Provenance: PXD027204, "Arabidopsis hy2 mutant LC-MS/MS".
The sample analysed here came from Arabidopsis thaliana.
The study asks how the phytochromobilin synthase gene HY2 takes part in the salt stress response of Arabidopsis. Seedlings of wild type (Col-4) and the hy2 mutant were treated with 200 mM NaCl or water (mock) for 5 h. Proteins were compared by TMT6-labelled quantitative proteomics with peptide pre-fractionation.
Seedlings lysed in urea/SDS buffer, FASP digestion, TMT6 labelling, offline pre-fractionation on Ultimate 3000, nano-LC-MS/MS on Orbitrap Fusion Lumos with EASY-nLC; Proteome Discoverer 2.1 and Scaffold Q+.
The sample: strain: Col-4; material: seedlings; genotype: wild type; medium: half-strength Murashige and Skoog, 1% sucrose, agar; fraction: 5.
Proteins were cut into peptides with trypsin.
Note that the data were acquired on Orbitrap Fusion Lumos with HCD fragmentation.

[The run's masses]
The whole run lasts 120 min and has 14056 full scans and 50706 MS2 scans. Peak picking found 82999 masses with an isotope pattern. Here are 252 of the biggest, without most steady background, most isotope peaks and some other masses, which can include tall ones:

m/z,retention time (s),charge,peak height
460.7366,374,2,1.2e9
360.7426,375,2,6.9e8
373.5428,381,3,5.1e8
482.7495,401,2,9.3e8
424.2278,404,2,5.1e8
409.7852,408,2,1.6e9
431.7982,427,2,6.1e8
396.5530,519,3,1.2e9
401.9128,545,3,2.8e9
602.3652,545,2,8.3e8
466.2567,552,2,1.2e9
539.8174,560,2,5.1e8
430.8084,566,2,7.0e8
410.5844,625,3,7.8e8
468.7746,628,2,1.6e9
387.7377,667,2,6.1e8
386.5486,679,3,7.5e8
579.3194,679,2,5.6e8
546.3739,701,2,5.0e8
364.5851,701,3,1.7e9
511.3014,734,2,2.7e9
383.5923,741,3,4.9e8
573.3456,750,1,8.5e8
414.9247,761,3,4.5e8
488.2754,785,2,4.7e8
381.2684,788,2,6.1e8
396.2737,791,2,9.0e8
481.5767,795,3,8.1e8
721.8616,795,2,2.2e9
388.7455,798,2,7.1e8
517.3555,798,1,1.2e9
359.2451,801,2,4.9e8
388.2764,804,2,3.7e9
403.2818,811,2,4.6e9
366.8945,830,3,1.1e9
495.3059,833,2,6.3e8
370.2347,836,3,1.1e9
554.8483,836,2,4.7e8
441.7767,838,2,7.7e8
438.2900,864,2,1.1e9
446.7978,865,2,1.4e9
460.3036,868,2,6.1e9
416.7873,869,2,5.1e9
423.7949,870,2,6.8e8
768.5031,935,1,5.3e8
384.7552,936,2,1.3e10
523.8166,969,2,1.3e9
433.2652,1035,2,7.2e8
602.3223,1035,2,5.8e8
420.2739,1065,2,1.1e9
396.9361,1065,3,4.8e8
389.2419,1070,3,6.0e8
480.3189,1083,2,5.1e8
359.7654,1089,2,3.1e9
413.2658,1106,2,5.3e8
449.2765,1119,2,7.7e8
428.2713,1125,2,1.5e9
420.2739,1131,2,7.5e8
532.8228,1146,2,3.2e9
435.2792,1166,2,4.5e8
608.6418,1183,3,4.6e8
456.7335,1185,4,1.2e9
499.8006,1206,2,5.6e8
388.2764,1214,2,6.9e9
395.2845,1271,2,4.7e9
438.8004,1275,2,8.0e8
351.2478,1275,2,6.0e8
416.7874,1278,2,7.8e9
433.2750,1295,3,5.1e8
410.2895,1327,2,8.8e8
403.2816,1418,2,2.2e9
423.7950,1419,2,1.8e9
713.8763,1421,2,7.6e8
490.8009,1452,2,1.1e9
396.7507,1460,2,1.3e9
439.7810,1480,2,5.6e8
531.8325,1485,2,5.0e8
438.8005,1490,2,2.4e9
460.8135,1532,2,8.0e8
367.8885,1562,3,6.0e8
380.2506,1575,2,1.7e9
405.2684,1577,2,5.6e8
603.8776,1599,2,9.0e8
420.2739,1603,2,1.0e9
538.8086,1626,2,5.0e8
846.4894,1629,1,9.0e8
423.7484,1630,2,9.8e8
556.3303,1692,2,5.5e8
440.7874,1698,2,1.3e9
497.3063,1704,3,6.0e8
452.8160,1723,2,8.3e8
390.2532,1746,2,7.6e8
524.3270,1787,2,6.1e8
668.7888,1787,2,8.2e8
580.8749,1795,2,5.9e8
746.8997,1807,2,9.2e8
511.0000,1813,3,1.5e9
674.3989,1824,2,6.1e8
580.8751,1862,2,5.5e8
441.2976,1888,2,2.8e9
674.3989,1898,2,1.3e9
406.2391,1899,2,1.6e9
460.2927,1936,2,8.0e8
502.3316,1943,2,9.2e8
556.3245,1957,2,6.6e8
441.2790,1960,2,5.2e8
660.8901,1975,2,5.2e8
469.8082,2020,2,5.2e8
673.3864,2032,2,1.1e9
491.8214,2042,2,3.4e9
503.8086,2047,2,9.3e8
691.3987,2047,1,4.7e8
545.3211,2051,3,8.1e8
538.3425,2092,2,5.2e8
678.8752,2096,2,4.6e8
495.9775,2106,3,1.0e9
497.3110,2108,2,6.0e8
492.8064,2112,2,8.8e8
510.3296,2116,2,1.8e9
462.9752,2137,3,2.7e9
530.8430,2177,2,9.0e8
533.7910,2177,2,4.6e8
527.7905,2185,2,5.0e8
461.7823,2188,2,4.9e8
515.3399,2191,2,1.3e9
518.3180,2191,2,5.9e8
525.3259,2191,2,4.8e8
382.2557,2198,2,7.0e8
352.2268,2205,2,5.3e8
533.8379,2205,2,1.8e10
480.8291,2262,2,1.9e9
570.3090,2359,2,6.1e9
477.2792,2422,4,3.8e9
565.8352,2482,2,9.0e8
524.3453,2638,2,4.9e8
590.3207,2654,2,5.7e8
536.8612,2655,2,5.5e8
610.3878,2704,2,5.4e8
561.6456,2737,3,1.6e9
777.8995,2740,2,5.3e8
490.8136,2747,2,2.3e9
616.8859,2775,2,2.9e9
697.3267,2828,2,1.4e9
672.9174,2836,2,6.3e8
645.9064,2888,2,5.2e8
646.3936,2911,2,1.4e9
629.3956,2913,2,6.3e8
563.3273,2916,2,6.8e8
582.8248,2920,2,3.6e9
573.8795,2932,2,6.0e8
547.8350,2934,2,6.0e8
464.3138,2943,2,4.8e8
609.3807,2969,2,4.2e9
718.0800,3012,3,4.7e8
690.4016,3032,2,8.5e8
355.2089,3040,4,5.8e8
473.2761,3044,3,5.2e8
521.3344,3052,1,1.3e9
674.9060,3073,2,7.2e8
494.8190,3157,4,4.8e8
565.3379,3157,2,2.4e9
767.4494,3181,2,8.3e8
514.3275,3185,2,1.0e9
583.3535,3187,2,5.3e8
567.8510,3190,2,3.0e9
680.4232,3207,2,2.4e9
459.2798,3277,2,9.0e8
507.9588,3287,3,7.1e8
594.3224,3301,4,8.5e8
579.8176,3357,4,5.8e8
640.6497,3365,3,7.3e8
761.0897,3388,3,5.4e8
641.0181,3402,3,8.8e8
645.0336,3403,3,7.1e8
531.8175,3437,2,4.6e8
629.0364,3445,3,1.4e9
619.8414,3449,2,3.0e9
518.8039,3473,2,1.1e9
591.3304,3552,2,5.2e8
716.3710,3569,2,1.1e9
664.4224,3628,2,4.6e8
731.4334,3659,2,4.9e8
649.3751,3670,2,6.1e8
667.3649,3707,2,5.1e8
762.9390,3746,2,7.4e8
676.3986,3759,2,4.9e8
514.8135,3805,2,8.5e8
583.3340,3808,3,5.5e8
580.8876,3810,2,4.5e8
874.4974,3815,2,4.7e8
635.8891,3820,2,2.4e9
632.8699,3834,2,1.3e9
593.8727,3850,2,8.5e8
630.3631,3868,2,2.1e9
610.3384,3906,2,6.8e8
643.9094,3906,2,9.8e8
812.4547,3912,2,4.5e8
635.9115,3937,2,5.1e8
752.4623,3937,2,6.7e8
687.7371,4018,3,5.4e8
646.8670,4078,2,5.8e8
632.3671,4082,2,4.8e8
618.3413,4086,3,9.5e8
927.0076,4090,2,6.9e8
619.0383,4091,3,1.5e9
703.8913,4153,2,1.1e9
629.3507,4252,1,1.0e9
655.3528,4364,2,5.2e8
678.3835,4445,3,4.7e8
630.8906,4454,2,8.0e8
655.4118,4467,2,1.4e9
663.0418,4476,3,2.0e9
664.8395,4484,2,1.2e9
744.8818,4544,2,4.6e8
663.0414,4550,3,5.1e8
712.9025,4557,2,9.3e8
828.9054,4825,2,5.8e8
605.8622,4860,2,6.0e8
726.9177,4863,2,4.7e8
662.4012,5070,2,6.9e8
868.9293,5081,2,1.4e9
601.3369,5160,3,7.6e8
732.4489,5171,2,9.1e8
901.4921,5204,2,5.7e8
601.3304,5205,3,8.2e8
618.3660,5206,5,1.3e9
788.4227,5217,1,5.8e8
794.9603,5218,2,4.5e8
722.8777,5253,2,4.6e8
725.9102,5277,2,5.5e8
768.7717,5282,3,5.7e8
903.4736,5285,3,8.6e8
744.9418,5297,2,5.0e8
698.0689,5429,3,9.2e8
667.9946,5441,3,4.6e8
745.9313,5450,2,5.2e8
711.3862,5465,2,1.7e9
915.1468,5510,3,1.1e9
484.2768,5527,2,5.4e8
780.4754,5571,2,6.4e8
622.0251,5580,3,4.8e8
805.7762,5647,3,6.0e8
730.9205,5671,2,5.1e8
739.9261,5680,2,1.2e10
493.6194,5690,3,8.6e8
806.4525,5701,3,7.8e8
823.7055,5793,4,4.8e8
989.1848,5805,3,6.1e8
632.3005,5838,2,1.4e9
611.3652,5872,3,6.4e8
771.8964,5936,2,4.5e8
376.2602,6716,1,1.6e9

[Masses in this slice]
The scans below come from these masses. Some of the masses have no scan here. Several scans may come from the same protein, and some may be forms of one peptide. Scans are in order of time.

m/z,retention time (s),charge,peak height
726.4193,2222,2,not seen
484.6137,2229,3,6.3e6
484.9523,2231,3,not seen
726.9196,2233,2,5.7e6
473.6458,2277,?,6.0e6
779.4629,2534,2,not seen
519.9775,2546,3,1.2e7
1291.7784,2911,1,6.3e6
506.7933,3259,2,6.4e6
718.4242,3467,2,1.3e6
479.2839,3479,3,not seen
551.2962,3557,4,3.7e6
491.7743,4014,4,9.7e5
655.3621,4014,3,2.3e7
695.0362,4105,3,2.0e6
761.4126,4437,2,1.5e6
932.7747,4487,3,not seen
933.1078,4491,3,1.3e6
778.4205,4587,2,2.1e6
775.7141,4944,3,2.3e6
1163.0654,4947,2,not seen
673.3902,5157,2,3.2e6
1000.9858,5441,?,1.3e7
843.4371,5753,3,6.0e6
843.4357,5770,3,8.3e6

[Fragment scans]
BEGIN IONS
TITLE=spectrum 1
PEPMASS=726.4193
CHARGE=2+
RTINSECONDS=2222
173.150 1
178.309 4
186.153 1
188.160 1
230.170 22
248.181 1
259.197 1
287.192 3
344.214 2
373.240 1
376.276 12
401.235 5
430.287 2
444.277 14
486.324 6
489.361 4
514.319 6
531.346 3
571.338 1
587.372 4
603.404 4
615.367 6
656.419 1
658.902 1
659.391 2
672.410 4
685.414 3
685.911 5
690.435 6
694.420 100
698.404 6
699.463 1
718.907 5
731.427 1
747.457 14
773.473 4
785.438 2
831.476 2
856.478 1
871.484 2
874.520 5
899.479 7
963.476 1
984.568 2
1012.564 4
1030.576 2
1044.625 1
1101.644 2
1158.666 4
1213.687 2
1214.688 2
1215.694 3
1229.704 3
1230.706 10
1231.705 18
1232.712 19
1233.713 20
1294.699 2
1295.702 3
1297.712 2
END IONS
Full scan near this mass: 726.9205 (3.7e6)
Possible sequences:
1) [+229.1629]-GGGLTM[+15.9949]SNLK[+229.1629] - 0.90
Interpreted peaks:
230.17 → cleaved tag
259.20 → a1
287.19 → b1
344.21 → b2
373.24 → a3
376.28 → y1
401.24 → b3
486.32 → a4
489.36 → y2
514.32 → b4
587.37 → a5
603.40 → y3
615.37 → b5
690.44 → y4
694.42 → prec-CH4SO^2+
698.40 → b6-CH4SO
773.47 → y5-CH4SO
785.44 → b7-CH4SO
874.52 → y6-CH4SO
899.48 → b8-CH4SO
963.48 → b8
1012.56 → b9-CH4SO
1044.63 → y8-CH4SO
1101.64 → y9-CH4SO

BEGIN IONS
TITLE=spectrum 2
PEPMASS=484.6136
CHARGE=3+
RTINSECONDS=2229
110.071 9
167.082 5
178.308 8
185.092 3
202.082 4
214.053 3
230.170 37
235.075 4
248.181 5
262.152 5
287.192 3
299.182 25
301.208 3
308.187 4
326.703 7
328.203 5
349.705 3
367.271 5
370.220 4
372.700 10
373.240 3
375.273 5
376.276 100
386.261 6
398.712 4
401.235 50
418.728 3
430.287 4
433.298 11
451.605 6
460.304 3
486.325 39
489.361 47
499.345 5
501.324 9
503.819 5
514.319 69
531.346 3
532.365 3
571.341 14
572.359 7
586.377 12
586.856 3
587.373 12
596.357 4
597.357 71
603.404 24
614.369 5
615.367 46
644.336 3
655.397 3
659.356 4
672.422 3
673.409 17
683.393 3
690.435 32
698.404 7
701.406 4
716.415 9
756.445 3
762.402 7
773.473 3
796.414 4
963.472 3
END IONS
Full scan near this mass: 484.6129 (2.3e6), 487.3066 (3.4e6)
Same neutral mass as scan 1, in a different charge state and at about the same time. Shared peaks include scan 1's b3, b4, b5, b8, y1, y2, y3 and y4.
Possible sequences:
1) [+229.1629]-GGGLTM[+15.9949]SNLK[+229.1629] - 0.99
Interpreted peaks:
202.08 → SN internal
230.17 → cleaved tag
235.08 → M[+15.9949]S internal
287.19 → b1
373.24 → a3
376.28 → y1
401.24 → b3
486.33 → a4
489.36 → y2
514.32 → b4
586.38 → y3-NH3
587.37 → a5
597.36 → b5-H2O
603.40 → y3
615.37 → b5
672.42 → y4-H2O
673.41 → y4-NH3
690.44 → y4
698.40 → b6-CH4SO
762.40 → b6
773.47 → y5-CH4SO
963.47 → b8

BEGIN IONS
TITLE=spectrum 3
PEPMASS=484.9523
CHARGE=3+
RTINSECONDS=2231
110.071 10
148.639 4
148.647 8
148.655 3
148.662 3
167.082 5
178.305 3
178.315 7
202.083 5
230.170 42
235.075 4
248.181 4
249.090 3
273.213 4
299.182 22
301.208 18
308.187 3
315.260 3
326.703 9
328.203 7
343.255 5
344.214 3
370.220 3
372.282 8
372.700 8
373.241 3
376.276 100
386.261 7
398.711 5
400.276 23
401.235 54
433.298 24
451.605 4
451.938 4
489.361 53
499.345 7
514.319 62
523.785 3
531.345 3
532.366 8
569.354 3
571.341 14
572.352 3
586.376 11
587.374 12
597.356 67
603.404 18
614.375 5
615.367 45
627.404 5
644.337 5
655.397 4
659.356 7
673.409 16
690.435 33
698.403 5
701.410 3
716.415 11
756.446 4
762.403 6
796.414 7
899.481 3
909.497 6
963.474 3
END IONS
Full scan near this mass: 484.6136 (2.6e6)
Possible sequences:
1) [+229.1629]-GGGLTM[+15.9949]SNLK[+229.1629] isolated at M+1 - 0.99
Interpreted peaks:
202.08 → SN internal
230.17 → cleaved tag
235.08 → M[+15.9949]S internal
249.09 → TM[+15.9949] internal
344.21 → b2
373.24 → a3
376.28 → y1
401.24 → b3
489.36 → y2
514.32 → b4
586.38 → y3-NH3
587.37 → a5
597.36 → b5-H2O
603.40 → y3
615.37 → b5
673.41 → y4-NH3
690.44 → y4
698.40 → b6-CH4SO
762.40 → b6
899.48 → b8-CH4SO
963.47 → b8

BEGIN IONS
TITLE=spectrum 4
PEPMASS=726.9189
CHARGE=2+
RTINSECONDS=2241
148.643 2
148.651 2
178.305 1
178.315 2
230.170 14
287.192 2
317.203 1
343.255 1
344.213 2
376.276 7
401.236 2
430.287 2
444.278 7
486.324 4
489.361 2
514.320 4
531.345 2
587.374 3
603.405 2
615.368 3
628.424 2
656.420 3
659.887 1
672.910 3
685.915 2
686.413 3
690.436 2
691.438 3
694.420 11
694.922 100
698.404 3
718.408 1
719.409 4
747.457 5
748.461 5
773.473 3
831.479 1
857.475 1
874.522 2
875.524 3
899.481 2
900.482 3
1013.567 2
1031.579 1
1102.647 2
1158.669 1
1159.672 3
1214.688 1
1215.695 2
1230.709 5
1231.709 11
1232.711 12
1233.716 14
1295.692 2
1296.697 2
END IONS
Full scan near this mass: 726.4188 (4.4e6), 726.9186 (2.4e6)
Possible sequences:
1) [+229.1629]-GGGLTM[+15.9949]SNLK[+229.1629] isolated at M+1 - 0.90
Interpreted peaks:
230.17 → cleaved tag
287.19 → b1
344.21 → b2
376.28 → y1
401.24 → b3
486.32 → a4
489.36 → y2
514.32 → b4
587.37 → a5
603.41 → y3
615.37 → b5
690.44 → y4
691.44 → y4 isotope
694.42 → prec-CH4SO^2+
694.92 → prec-CH4SO^2+ isotope
698.40 → b6-CH4SO
773.47 → y5-CH4SO
874.52 → y6-CH4SO
875.52 → y6-CH4SO isotope
899.48 → b8-CH4SO
900.48 → b8-CH4SO isotope

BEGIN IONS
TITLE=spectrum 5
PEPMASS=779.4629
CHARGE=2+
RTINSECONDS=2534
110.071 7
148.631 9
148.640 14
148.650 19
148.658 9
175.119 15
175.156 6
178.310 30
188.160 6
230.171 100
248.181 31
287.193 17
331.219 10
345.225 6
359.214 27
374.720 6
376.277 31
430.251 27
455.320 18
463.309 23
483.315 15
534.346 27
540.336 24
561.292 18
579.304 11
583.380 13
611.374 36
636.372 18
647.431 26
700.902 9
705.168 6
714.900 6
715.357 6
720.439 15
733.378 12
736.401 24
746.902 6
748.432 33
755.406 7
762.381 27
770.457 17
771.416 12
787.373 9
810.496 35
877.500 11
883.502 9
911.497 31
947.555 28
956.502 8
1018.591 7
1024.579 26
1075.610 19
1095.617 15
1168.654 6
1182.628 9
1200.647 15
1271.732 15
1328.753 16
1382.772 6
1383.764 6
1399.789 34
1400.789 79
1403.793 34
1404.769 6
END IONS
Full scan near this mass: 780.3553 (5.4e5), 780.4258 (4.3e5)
Possible sequences:
1) [+229.1629]-GPVGAHYLASK[+229.1629] - 0.99
Interpreted peaks:
110.07 → imm H
230.17 → cleaved tag
287.19 → b1
374.72 → b6^2+
376.28 → y1
455.32 → a3
463.31 → y2
483.32 → b3
534.35 → y3
540.34 → b4
583.38 → a5
611.37 → b5
636.37 → y10^2+
647.43 → y4
720.44 → a6
748.43 → b6
770.46 → prec-H2O^2+
810.50 → y5
883.50 → a7
911.50 → b7
947.56 → y6
1018.59 → y7
1024.58 → b8
1075.61 → y8
1095.62 → b9
1271.73 → y10

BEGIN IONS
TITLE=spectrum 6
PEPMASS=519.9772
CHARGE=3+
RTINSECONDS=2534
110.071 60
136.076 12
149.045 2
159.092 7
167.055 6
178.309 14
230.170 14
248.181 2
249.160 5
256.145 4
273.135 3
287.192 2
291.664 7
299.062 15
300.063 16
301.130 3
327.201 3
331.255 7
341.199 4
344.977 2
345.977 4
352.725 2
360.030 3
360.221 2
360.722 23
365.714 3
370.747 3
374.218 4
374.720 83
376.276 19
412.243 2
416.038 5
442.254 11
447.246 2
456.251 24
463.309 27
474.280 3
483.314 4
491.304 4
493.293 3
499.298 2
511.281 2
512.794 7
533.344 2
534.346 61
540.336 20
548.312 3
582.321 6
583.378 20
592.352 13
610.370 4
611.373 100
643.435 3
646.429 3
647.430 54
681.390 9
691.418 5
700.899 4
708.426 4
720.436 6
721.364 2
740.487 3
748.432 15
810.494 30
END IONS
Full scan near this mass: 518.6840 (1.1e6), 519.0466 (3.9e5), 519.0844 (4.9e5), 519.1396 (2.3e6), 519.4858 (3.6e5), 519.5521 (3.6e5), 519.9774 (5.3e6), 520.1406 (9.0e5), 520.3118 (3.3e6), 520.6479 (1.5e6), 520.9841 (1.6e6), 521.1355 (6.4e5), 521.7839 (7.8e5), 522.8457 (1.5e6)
Same neutral mass as scan 5, in a different charge state and at about the same time. The peaks in common include scan 5's b5, b6, b6^2+, y1, y2, y3, y4 and y5.
Possible sequences:
1) [+229.1629]-GPVGAHYLASK[+229.1629] - 0.99
Interpreted peaks:
110.07 → imm H
136.08 → imm Y
230.17 → cleaved tag
273.14 → HY-CO internal
287.19 → b1
301.13 → HY internal
365.71 → b6-H2O^2+
374.72 → b6^2+
376.28 → y1
447.25 → b7-H2O^2+
456.25 → b7^2+
463.31 → y2
474.28 → y6^2+
483.31 → b3
512.79 → b8^2+
534.35 → y3
540.34 → b4
548.31 → b9^2+
583.38 → a5
611.37 → b5
647.43 → y4
720.44 → a6
748.43 → b6
810.49 → y5

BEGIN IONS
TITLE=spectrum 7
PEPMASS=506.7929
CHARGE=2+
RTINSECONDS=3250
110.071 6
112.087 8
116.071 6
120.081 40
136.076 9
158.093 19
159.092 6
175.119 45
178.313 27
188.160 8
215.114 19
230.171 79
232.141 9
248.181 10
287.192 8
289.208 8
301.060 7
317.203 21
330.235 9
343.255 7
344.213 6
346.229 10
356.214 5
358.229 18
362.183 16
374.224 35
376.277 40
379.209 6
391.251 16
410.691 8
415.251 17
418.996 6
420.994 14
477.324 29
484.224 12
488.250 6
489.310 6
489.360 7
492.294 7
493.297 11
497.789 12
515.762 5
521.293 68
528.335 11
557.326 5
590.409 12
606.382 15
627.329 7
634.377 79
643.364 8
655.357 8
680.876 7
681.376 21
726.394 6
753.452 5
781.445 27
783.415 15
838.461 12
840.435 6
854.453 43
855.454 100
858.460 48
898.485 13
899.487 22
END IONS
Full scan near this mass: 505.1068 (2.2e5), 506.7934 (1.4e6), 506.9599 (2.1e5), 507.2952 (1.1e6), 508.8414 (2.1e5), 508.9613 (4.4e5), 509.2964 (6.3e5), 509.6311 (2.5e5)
Possible sequences:
1) [+229.1629]-GAYLFGR - 0.99
Interpreted peaks:
112.09 → imm R-NH3
120.08 → imm F
136.08 → imm Y
158.09 → y1-NH3
175.12 → y1
215.11 → y2-NH3
230.17 → cleaved tag
232.14 → y2
287.19 → b1
330.24 → a2
358.23 → b2
362.18 → y3-NH3
379.21 → y3
492.29 → y4
493.30 → a3
497.79 → prec-H2O^2+
521.29 → b3
606.38 → a4
634.38 → b4
655.36 → y5
726.39 → y6
753.45 → a5
781.45 → b5
838.46 → b6

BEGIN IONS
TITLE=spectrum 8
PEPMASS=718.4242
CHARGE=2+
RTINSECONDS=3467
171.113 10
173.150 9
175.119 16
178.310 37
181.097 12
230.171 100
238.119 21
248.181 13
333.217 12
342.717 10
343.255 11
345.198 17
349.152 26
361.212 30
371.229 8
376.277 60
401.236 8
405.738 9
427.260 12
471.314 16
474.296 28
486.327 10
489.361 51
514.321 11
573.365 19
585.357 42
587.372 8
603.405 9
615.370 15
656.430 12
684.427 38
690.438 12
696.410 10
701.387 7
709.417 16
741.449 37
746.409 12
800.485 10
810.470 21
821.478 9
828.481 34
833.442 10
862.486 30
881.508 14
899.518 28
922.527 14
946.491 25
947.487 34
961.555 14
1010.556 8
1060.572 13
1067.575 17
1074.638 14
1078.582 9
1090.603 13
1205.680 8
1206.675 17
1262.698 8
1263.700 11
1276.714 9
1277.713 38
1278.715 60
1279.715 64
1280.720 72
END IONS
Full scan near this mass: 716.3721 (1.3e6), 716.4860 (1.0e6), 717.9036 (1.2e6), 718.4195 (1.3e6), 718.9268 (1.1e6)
Against scan 2, the neutral mass is about 15.99 Da lighter. Shared peaks include scan 2's b3, b4, b5, y1, y2, y3 and y4. Shifted by that mass: that scan's b6 to 746.41, b8 to 947.49.
Possible sequences:
1) [+229.1629]-GGGLTMSNLK[+229.1629] - 0.99
Interpreted peaks:
230.17 → cleaved tag
376.28 → y1
401.24 → b3
486.33 → a4
489.36 → y2
514.32 → b4
587.37 → a5
603.41 → y3
615.37 → b5
690.44 → y4
709.42 → prec-H2O^2+
746.41 → b6
821.48 → y5
833.44 → b7
922.53 → y6
947.49 → b8
1060.57 → b9
Another precursor seems to contribute: [+229.1629]-MLVGGSGDIK[+229.1629], 2+, precursor 717.92. Ions: b2 474.30, b3 573.37, y7 862.49, b8 946.49, y8 961.56, y9 1074.64

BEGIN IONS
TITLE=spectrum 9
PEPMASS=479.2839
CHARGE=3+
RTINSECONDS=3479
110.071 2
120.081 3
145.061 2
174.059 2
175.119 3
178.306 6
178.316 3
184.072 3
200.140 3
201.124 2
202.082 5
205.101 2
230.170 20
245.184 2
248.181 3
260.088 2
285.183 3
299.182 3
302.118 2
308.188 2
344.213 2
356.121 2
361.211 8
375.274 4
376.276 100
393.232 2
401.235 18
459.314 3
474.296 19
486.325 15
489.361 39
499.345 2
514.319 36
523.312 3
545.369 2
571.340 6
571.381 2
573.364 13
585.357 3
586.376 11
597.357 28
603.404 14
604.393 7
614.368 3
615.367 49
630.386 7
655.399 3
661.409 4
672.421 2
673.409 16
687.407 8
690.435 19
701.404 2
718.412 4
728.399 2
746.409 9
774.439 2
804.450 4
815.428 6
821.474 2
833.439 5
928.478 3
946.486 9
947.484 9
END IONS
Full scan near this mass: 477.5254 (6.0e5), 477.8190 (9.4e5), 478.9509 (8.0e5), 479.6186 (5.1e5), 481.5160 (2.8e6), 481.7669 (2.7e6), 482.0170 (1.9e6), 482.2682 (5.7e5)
Same neutral mass as scan 8, at another charge and at about the same time. Shared peaks include that scan's b6, b7, b8, y1, y2, y3, y4 and y5.
Possible sequences:
1) [+229.1629]-GGGLTMSNLK[+229.1629] - 0.99
Interpreted peaks:
184.07 → SN-H2O internal
202.08 → SN internal
230.17 → cleaved tag
245.18 → y2^2+
344.21 → b2
376.28 → y1
401.24 → b3
486.33 → a4
489.36 → y2
514.32 → b4
586.38 → y3-NH3
597.36 → b5-H2O
603.40 → y3
615.37 → b5
672.42 → y4-H2O
673.41 → y4-NH3
690.44 → y4
718.41 → a6
728.40 → b6-H2O
746.41 → b6
804.45 → y5-NH3
815.43 → b7-H2O
821.47 → y5
833.44 → b7
947.48 → b8
Another precursor seems to contribute: [+229.1629]-MLVGGSGDIK[+229.1629], 3+, precursor 478.95. Ions: b2 474.30, b3 573.36, b4 630.39, y4 661.41, b5 687.41, b6 774.44, b8 946.49

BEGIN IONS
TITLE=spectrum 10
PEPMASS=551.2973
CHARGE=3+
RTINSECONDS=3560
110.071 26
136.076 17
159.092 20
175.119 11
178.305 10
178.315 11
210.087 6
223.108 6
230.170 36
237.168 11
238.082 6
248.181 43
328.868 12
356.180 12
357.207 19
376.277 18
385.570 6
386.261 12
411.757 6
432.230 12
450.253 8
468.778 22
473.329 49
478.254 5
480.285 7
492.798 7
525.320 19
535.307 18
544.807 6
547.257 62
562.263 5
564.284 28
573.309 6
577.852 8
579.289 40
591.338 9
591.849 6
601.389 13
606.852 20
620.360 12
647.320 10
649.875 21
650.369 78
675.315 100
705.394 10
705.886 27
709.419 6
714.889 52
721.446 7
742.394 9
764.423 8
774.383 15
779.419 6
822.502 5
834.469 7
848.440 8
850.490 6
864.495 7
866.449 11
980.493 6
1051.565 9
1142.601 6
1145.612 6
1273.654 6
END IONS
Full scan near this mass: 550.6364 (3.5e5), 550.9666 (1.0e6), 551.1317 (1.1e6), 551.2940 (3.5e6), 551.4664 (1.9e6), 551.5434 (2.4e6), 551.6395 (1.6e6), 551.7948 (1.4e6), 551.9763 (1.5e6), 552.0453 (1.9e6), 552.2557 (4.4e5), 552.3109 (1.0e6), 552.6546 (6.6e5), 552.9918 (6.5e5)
Possible sequences:
1) [+229.1629]-SDFVQEPM[+15.9949]PK[+229.1629] - 0.45
2) another sequence or form - 0.55
Interpreted peaks:
230.17 → cleaved tag
237.17 → y2^2+
376.28 → y1
432.23 → b2
473.33 → y2
620.36 → y3
Another precursor seems to contribute: [+229.1629]-TM[+15.9949]ISTSWGAPK[+229.1629], 3+, precursor 551.64. Ions: b2 478.25, b3 591.34, y4 601.39, b5 779.42, b6 866.45

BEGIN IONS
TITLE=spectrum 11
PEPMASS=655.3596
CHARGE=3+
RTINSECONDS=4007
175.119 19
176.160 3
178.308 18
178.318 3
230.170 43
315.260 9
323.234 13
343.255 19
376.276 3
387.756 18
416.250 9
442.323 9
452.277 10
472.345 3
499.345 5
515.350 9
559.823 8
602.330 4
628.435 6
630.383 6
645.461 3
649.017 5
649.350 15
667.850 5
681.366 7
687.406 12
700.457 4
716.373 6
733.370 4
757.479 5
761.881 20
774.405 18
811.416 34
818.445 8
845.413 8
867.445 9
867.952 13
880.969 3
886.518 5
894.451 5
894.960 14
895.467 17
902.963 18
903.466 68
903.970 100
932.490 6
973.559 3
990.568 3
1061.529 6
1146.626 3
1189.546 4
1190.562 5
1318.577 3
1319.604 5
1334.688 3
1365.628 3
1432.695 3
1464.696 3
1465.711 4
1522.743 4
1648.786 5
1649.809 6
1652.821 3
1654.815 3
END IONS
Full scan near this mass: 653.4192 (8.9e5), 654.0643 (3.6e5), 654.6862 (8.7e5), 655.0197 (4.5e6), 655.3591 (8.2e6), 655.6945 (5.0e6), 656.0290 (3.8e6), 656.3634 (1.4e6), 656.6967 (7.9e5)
Possible sequences:
1) [+229.1629]-IVGMGMNEEELK[+229.1629]R - 0.90
Interpreted peaks:
175.12 → y1
230.17 → cleaved tag
315.26 → a1
323.23 → y3^2+
343.26 → b1
387.76 → y4^2+
442.32 → b2
452.28 → y5^2+
499.35 → b3
515.35 → y2-NH3
628.44 → y3-NH3
630.38 → b4
645.46 → y3
649.35 → prec-H2O^3+
667.85 → y9^2+
687.41 → b5
733.37 → y10^2+
757.48 → y4-NH3
761.88 → y11^2+
811.42 → y12^2+
818.45 → b6
886.52 → y5-NH3
932.49 → b7
1061.53 → b8
1146.63 → y7
1190.56 → b9
1319.60 → b10
1334.69 → y9
1432.70 → b11
1522.74 → y11

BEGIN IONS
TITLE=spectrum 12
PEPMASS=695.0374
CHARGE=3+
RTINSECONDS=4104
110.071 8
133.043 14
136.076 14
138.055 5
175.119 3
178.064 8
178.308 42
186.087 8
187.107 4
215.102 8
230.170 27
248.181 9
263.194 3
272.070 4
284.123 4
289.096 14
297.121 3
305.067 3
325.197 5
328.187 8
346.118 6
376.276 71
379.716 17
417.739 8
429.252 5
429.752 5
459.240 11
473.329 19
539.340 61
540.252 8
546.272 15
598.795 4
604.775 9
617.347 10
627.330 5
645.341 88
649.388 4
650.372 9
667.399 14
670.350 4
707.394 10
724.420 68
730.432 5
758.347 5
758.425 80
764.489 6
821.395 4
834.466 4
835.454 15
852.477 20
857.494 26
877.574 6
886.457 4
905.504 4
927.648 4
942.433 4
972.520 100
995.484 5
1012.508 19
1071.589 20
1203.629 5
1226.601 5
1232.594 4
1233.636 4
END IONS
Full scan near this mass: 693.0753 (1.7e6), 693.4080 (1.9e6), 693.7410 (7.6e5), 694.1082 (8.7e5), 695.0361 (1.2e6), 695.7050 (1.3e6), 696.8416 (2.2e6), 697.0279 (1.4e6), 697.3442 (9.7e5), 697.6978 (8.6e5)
Possible sequences:
1) [+229.1629]-NDSVIVDVC[+57.0215]QGQYK[+229.1629] - 0.99
Interpreted peaks:
133.04 → imm C(cam)
136.08 → imm Y
186.09 → QG internal
187.11 → SV internal
215.10 → VD internal
230.17 → cleaved tag
289.10 → C[+57.0215]Q internal
328.19 → IVD internal
346.12 → C[+57.0215]QG internal
376.28 → y1
459.24 → b2
539.34 → y2
546.27 → b3
617.35 → a4
627.33 → b4-H2O
645.34 → b4
649.39 → y3-H2O
650.37 → y3-NH3
667.40 → y3
707.39 → y4-NH3
724.42 → y4
730.43 → a5
758.43 → b5
835.45 → y5-NH3
852.48 → y5
857.49 → b6
972.52 → b7
995.48 → y6-NH3
1012.51 → y6
1071.59 → b8
1226.60 → y8

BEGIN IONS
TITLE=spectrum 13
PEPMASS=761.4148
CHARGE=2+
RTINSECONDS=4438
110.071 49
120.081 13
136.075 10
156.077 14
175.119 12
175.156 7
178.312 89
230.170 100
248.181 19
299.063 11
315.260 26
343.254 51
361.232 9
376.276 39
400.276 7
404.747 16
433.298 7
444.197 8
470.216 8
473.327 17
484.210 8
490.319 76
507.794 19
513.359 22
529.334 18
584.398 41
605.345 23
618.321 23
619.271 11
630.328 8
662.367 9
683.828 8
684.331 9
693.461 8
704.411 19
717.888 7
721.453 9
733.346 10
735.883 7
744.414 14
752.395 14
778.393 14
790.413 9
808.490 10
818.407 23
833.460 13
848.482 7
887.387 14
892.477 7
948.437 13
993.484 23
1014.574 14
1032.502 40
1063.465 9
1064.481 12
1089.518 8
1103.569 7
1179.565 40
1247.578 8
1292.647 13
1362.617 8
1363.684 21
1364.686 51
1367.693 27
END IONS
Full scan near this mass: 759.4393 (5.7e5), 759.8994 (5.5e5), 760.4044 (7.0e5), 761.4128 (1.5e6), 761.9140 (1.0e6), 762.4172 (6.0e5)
Possible sequences:
1) [+229.1629]-LWC[+57.0215]EVDGGK[+229.1629] - 0.99
Interpreted peaks:
230.17 → cleaved tag
315.26 → a1
343.25 → b1
376.28 → y1
433.30 → y2
490.32 → y3
529.33 → b2
605.35 → y4
704.41 → y5
790.41 → a4
818.41 → b4
833.46 → y6
993.48 → y7
1032.50 → b6
1089.52 → b7
1179.57 → y8

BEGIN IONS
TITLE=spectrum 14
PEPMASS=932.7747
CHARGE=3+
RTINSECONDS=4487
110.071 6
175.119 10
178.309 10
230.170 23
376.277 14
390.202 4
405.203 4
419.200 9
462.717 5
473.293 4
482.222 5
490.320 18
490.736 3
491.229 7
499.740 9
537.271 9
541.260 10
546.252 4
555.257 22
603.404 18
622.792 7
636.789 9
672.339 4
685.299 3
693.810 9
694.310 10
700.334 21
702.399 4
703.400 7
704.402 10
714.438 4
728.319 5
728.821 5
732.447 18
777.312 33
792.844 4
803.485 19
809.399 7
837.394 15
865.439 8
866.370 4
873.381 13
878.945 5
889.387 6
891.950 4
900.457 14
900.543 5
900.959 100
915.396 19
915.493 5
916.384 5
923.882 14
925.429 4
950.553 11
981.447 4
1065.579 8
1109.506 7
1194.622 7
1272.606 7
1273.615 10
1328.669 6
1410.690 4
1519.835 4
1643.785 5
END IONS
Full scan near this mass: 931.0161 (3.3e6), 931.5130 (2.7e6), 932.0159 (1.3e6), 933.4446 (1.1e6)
Possible sequences:
1) [+229.1629]-C[+57.0215]FYHSGQYNSEEDFAELNK[+229.1629] - 0.99
Interpreted peaks:
110.07 → imm H
230.17 → cleaved tag
376.28 → y1
390.20 → b1
419.20 → b4^2+
462.72 → b5^2+
473.29 → y2-NH3
482.22 → b6-H2O^2+
490.32 → y2
491.23 → b6^2+
537.27 → b2
546.25 → b7-H2O^2+
555.26 → b7^2+
603.40 → y3
636.79 → b8^2+
672.34 → a3
685.30 → b9-NH3^2+
693.81 → b9^2+
694.31 → b9^2+ isotope
700.33 → b3
714.44 → y4-H2O
728.32 → b10-H2O^2+
728.82 → b10-H2O^2+ isotope
732.45 → y4
792.84 → b11-H2O^2+
803.49 → y5
809.40 → a4
837.39 → b4
866.37 → b12^2+
923.88 → b13^2+
950.55 → y6
981.45 → b6
1065.58 → y7
1109.51 → b7
1194.62 → y8
1410.69 → y10

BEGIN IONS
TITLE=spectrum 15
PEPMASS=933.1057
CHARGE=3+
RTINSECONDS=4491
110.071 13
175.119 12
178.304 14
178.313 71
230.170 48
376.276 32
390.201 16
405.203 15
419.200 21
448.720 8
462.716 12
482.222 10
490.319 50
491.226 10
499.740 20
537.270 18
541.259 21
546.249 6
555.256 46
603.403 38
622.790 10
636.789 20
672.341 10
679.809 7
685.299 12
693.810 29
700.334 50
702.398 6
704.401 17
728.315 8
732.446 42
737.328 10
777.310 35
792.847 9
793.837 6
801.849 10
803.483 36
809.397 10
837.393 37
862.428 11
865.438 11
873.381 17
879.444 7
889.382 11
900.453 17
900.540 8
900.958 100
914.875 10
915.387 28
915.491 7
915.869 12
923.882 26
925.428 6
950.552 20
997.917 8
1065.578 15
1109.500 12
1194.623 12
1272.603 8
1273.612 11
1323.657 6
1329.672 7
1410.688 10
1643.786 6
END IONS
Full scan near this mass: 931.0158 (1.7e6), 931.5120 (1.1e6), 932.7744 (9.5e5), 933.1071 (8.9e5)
Possible sequences:
1) [+229.1629]-C[+57.0215]FYHSGQYNSEEDFAELNK[+229.1629] isolated at M+1 - 0.99
Interpreted peaks:
110.07 → imm H
230.17 → cleaved tag
376.28 → y1
390.20 → b1
419.20 → b4^2+
462.72 → b5^2+
482.22 → b6-H2O^2+
490.32 → y2
491.23 → b6^2+
537.27 → b2
546.25 → b7-H2O^2+
555.26 → b7^2+
603.40 → y3
636.79 → b8^2+
672.34 → a3
685.30 → b9-NH3^2+
693.81 → b9^2+
700.33 → b3
728.32 → b10-H2O^2+
732.45 → y4
737.33 → b10^2+
792.85 → b11-H2O^2+
801.85 → b11^2+
803.48 → y5
809.40 → a4
837.39 → b4
914.88 → b13-H2O^2+
923.88 → b13^2+
950.55 → y6
1065.58 → y7
1109.50 → b7
1194.62 → y8
1323.66 → y9
1410.69 → y10

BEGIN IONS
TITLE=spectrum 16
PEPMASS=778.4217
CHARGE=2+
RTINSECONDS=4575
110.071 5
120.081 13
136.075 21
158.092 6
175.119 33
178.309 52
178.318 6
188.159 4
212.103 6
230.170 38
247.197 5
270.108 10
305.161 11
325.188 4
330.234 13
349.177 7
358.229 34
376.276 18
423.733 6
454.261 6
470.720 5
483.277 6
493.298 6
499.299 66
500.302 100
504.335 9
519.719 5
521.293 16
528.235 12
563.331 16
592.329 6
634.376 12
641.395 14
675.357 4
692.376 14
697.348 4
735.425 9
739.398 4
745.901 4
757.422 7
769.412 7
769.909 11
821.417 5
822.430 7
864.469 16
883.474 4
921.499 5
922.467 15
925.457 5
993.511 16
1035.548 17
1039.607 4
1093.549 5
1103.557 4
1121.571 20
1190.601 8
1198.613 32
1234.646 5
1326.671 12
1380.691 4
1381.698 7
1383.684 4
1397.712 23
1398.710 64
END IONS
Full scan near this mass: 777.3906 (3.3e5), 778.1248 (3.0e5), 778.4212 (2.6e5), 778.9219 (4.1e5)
Possible sequences:
1) [+229.1629]-QYLTEEQIFR - 0.99
Interpreted peaks:
120.08 → imm F
136.08 → imm Y
158.09 → y1-NH3
175.12 → y1
230.17 → cleaved tag
305.16 → y2-NH3
330.23 → a1
358.23 → b1
493.30 → a2
521.29 → b2
563.33 → y4
634.38 → b3
692.38 → y5
735.43 → b4
769.41 → prec-H2O^2+
769.91 → prec-NH3^2+
821.42 → y6
864.47 → b5
922.47 → y7
993.51 → b6
1035.55 → y8
1103.56 → b7-H2O
1121.57 → b7
1198.61 → y9
1234.65 → b8

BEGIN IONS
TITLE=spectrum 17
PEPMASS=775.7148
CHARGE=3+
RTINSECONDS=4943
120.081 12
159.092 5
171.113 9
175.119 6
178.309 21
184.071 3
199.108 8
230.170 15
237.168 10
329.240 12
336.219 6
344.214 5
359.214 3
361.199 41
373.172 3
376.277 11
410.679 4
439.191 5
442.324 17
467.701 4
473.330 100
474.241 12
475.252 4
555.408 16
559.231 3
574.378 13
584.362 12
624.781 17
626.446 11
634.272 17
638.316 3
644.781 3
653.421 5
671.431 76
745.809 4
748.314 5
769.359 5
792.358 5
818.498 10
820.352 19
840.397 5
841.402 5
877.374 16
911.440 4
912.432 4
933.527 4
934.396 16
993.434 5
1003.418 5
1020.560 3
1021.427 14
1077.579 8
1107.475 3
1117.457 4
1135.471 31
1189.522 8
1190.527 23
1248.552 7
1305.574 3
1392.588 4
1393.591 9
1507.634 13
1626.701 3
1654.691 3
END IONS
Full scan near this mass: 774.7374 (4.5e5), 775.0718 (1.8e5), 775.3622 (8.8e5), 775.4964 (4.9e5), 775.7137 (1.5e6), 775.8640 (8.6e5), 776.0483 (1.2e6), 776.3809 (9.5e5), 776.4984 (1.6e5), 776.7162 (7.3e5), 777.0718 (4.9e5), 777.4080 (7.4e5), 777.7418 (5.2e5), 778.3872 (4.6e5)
Possible sequences:
1) [+229.1629]-EDC[+57.0215]WGGSNLGSDFPTPK[+229.1629] - 0.99
Interpreted peaks:
120.08 → imm F
159.09 → imm W
171.11 → LG internal
199.11 → PT internal
230.17 → cleaved tag
237.17 → y2^2+
336.22 → y4^2+
359.21 → b1
373.17 → LGSD internal
376.28 → y1
473.33 → y2
474.24 → b2
574.38 → y3
634.27 → b3
653.42 → y4-H2O
671.43 → y4
792.36 → a4
818.50 → y5
820.35 → b4
877.37 → b5
933.53 → y6
934.40 → b6
993.43 → a7
1003.42 → b7-H2O
1020.56 → y7
1021.43 → b7
1077.58 → y8
1107.48 → a8
1117.46 → b8-H2O
1135.47 → b8
1248.55 → b9
1305.57 → b10
1507.63 → b12
1626.70 → a13
1654.69 → b13

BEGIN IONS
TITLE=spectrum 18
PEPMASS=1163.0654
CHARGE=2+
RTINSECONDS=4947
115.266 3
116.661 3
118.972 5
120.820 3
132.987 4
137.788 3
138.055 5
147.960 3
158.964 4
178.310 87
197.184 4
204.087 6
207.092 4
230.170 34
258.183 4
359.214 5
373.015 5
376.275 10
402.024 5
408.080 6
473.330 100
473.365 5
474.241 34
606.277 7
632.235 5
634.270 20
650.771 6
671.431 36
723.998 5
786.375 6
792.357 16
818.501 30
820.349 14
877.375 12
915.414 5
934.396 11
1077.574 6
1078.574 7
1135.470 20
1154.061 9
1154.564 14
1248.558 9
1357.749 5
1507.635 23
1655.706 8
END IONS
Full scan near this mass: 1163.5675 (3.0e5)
The same neutral mass as scan 17, in a different charge state and at about the same time. Recurring here: scan 17's b8, b9, b12, y1, y2, y4, y5 and y8.
Possible sequences:
1) [+229.1629]-EDC[+57.0215]WGGSNLGSDFPTPK[+229.1629] - 0.99
Interpreted peaks:
230.17 → cleaved tag
359.21 → b1
376.28 → y1
473.33 → y2
474.24 → b2
606.28 → a3
634.27 → b3
671.43 → y4
792.36 → a4
818.50 → y5
820.35 → b4
877.38 → b5
934.40 → b6
1077.57 → y8
1078.57 → y8 isotope
1135.47 → b8
1154.06 → prec-H2O^2+
1154.56 → prec-NH3^2+
1248.56 → b9
1507.64 → b12

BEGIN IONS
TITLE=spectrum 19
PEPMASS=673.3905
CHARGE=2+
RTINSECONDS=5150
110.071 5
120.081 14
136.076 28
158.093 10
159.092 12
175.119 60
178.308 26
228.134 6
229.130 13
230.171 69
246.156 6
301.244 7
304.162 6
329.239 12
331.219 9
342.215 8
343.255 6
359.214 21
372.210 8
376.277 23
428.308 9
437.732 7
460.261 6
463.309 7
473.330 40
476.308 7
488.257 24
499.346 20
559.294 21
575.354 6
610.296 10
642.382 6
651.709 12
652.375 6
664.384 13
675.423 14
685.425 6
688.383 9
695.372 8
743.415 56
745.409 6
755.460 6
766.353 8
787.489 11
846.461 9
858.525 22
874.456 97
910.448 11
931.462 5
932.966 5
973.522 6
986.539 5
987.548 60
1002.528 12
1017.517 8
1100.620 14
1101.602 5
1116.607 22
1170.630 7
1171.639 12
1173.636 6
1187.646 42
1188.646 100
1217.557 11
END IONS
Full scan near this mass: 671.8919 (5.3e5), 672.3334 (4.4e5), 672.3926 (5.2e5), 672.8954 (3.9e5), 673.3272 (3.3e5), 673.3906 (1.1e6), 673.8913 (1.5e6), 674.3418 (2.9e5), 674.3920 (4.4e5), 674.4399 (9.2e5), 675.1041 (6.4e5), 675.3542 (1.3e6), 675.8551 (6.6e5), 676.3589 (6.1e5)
Possible sequences:
1) [+229.1629]-EEAIAMIIAR - 0.99
Interpreted peaks:
158.09 → y1-NH3
175.12 → y1
229.13 → y2-NH3
230.17 → cleaved tag
246.16 → y2
331.22 → a1
342.22 → y3-NH3
359.21 → b1
460.26 → a2
488.26 → b2
559.29 → b3
664.38 → prec-H2O^2+
743.42 → b5
787.49 → y7
846.46 → a6
858.53 → y8
874.46 → b6
987.55 → b7
1100.62 → b8

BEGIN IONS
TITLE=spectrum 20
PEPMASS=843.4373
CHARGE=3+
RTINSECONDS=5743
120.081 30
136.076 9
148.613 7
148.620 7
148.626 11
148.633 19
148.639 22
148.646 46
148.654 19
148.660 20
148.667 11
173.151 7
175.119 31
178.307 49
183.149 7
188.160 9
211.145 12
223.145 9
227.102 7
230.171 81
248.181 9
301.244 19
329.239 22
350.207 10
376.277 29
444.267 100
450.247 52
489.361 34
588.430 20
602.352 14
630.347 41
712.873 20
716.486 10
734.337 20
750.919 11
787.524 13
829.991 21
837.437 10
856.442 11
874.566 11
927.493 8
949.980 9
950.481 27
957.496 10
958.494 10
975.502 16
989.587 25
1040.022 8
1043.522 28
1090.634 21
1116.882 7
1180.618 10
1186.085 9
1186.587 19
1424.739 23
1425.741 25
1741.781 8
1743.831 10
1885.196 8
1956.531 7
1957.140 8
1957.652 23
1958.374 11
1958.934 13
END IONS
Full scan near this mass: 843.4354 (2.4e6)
Possible sequences:
1) [+229.1629]-VDWPETFPFK[+229.1629]EEDFQR - 0.99
Interpreted peaks:
120.08 → imm F
175.12 → y1
230.17 → cleaved tag
301.24 → a1
329.24 → b1
444.27 → b2
450.25 → y3
602.35 → a3
630.35 → b3
712.87 → y9^2+
837.44 → prec-H2O^3+
856.44 → b5
949.98 → y13^2+
957.50 → b6
958.49 → b6 isotope
975.50 → PFK[+229.1629]EED internal
1040.02 → b13^2+
1180.62 → y7
1424.74 → y9
1425.74 → y9 isotope

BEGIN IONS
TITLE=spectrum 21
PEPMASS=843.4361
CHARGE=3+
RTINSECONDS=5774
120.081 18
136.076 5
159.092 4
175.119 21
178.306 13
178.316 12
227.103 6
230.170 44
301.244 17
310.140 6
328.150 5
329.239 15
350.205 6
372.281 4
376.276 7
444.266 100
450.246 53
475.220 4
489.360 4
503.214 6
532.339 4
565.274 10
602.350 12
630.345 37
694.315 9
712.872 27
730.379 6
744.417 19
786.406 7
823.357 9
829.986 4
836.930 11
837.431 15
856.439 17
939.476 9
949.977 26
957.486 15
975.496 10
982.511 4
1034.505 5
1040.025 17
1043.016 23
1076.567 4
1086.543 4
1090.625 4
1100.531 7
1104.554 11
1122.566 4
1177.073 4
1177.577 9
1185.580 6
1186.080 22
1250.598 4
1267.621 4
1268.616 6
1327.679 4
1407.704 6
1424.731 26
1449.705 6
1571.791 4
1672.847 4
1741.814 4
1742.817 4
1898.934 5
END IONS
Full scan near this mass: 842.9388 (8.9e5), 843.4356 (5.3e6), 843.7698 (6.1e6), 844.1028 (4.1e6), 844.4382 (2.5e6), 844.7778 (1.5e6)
The same precursor as scan 20. The peaks in common include scan 20's b5, b6, b13^2+, y1, y3, y9, y9^2+ and y13^2+.
Possible sequences:
1) [+229.1629]-VDWPETFPFK[+229.1629]EEDFQR - 0.99
Interpreted peaks:
120.08 → imm F
159.09 → imm W
175.12 → y1
227.10 → PE internal
230.17 → cleaved tag
301.24 → a1
310.14 → PET-H2O internal
328.15 → PET internal
329.24 → b1
444.27 → b2
450.25 → y3
475.22 → PETF internal
565.27 → y4
602.35 → a3
630.35 → b3
694.32 → y5
712.87 → y9^2+
786.41 → y10^2+
823.36 → y6
836.93 → y11^2+
837.43 → prec-H2O^3+
856.44 → b5
939.48 → b6-H2O
949.98 → y13^2+
957.49 → b6
975.50 → PFK[+229.1629]EED internal
982.51 → b12^2+
1034.51 → y14-NH3^2+
1040.03 → b13^2+
1043.02 → y14^2+
1086.54 → b7-H2O
1100.53 → y15^2+
1104.55 → b7
1177.58 → b15^2+
1327.68 → y8
1407.70 → y9-NH3
1424.73 → y9
1571.79 → y10
1672.85 → y11
1898.93 → y13

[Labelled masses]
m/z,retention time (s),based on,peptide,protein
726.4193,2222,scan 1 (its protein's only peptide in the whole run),[+229.1629]-GGGLTM[+15.9949]SNLK[+229.1629],KTI5 (rests on one peptide)
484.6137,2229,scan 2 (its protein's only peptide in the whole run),[+229.1629]-GGGLTM[+15.9949]SNLK[+229.1629],KTI5 (rests on one peptide)
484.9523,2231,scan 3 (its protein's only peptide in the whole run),[+229.1629]-GGGLTM[+15.9949]SNLK[+229.1629] isolated at M+1,KTI5 (rests on one peptide)
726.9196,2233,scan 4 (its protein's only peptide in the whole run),[+229.1629]-GGGLTM[+15.9949]SNLK[+229.1629] isolated at M+1,KTI5 (rests on one peptide)
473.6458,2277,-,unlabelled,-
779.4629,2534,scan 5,[+229.1629]-GPVGAHYLASK[+229.1629],G6PD1
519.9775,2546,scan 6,[+229.1629]-GPVGAHYLASK[+229.1629],G6PD1
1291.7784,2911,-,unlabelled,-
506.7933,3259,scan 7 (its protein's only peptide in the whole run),[+229.1629]-GAYLFGR,hypothetical protein (A0A7G2FCA0) (rests on one peptide)
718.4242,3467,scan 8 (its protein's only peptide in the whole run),[+229.1629]-GGGLTMSNLK[+229.1629],KTI5 (rests on one peptide)
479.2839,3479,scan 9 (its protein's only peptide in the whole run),[+229.1629]-GGGLTMSNLK[+229.1629],KTI5 (rests on one peptide)
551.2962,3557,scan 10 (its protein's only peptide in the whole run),[+229.1629]-SDFVQEPM[+15.9949]PK[+229.1629] (only a guess),"At4g20820, if the peptide is right (rests on one peptide)"
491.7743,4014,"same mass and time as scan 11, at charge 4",[+229.1629]-IVGMGMNEEELK[+229.1629]R,Methyltransferase type 11 domain-containing protein (A0A178UTX2)
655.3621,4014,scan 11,[+229.1629]-IVGMGMNEEELK[+229.1629]R,Methyltransferase type 11 domain-containing protein (A0A178UTX2)
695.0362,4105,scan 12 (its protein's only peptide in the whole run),[+229.1629]-NDSVIVDVC[+57.0215]QGQYK[+229.1629],UBP10 (or a close relative) (rests on one peptide)
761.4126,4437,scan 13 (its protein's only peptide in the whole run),[+229.1629]-LWC[+57.0215]EVDGGK[+229.1629],Transducin family protein / WD-40 repeat family protein (F4IJ68) (rests on one peptide)
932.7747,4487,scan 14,[+229.1629]-C[+57.0215]FYHSGQYNSEEDFAELNK[+229.1629],G6PD1
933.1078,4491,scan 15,[+229.1629]-C[+57.0215]FYHSGQYNSEEDFAELNK[+229.1629] isolated at M+1,G6PD1
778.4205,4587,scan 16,[+229.1629]-QYLTEEQIFR,G6PD1
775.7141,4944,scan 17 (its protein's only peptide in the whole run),[+229.1629]-EDC[+57.0215]WGGSNLGSDFPTPK[+229.1629],CLPX1 (rests on one peptide)
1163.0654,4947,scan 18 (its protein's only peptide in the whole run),[+229.1629]-EDC[+57.0215]WGGSNLGSDFPTPK[+229.1629],CLPX1 (rests on one peptide)
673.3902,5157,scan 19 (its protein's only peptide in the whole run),[+229.1629]-EEAIAMIIAR,hypothetical protein (A0A384KM82) (rests on one peptide)
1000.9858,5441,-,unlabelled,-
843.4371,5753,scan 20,[+229.1629]-VDWPETFPFK[+229.1629]EEDFQR,Methyltransferase type 11 domain-containing protein (A0A178UTX2)
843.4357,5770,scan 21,[+229.1629]-VDWPETFPFK[+229.1629]EEDFQR,Methyltransferase type 11 domain-containing protein (A0A178UTX2)

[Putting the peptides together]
- Scans 5, 6, 14, 15 and 16: 3 peptides of Glucose-6-phosphate 1-dehydrogenase 1, chloroplastic (G6PD1, Q43727). These scans cover residues 168-186, 252-261 and 555-565 of its 576 residues.
- Scans 11, 20 and 21: 2 peptides of Methyltransferase type 11 domain-containing protein (At4g29590, A0A178UTX2). These scans cover residues 100-115 and 180-192 of its 317 residues.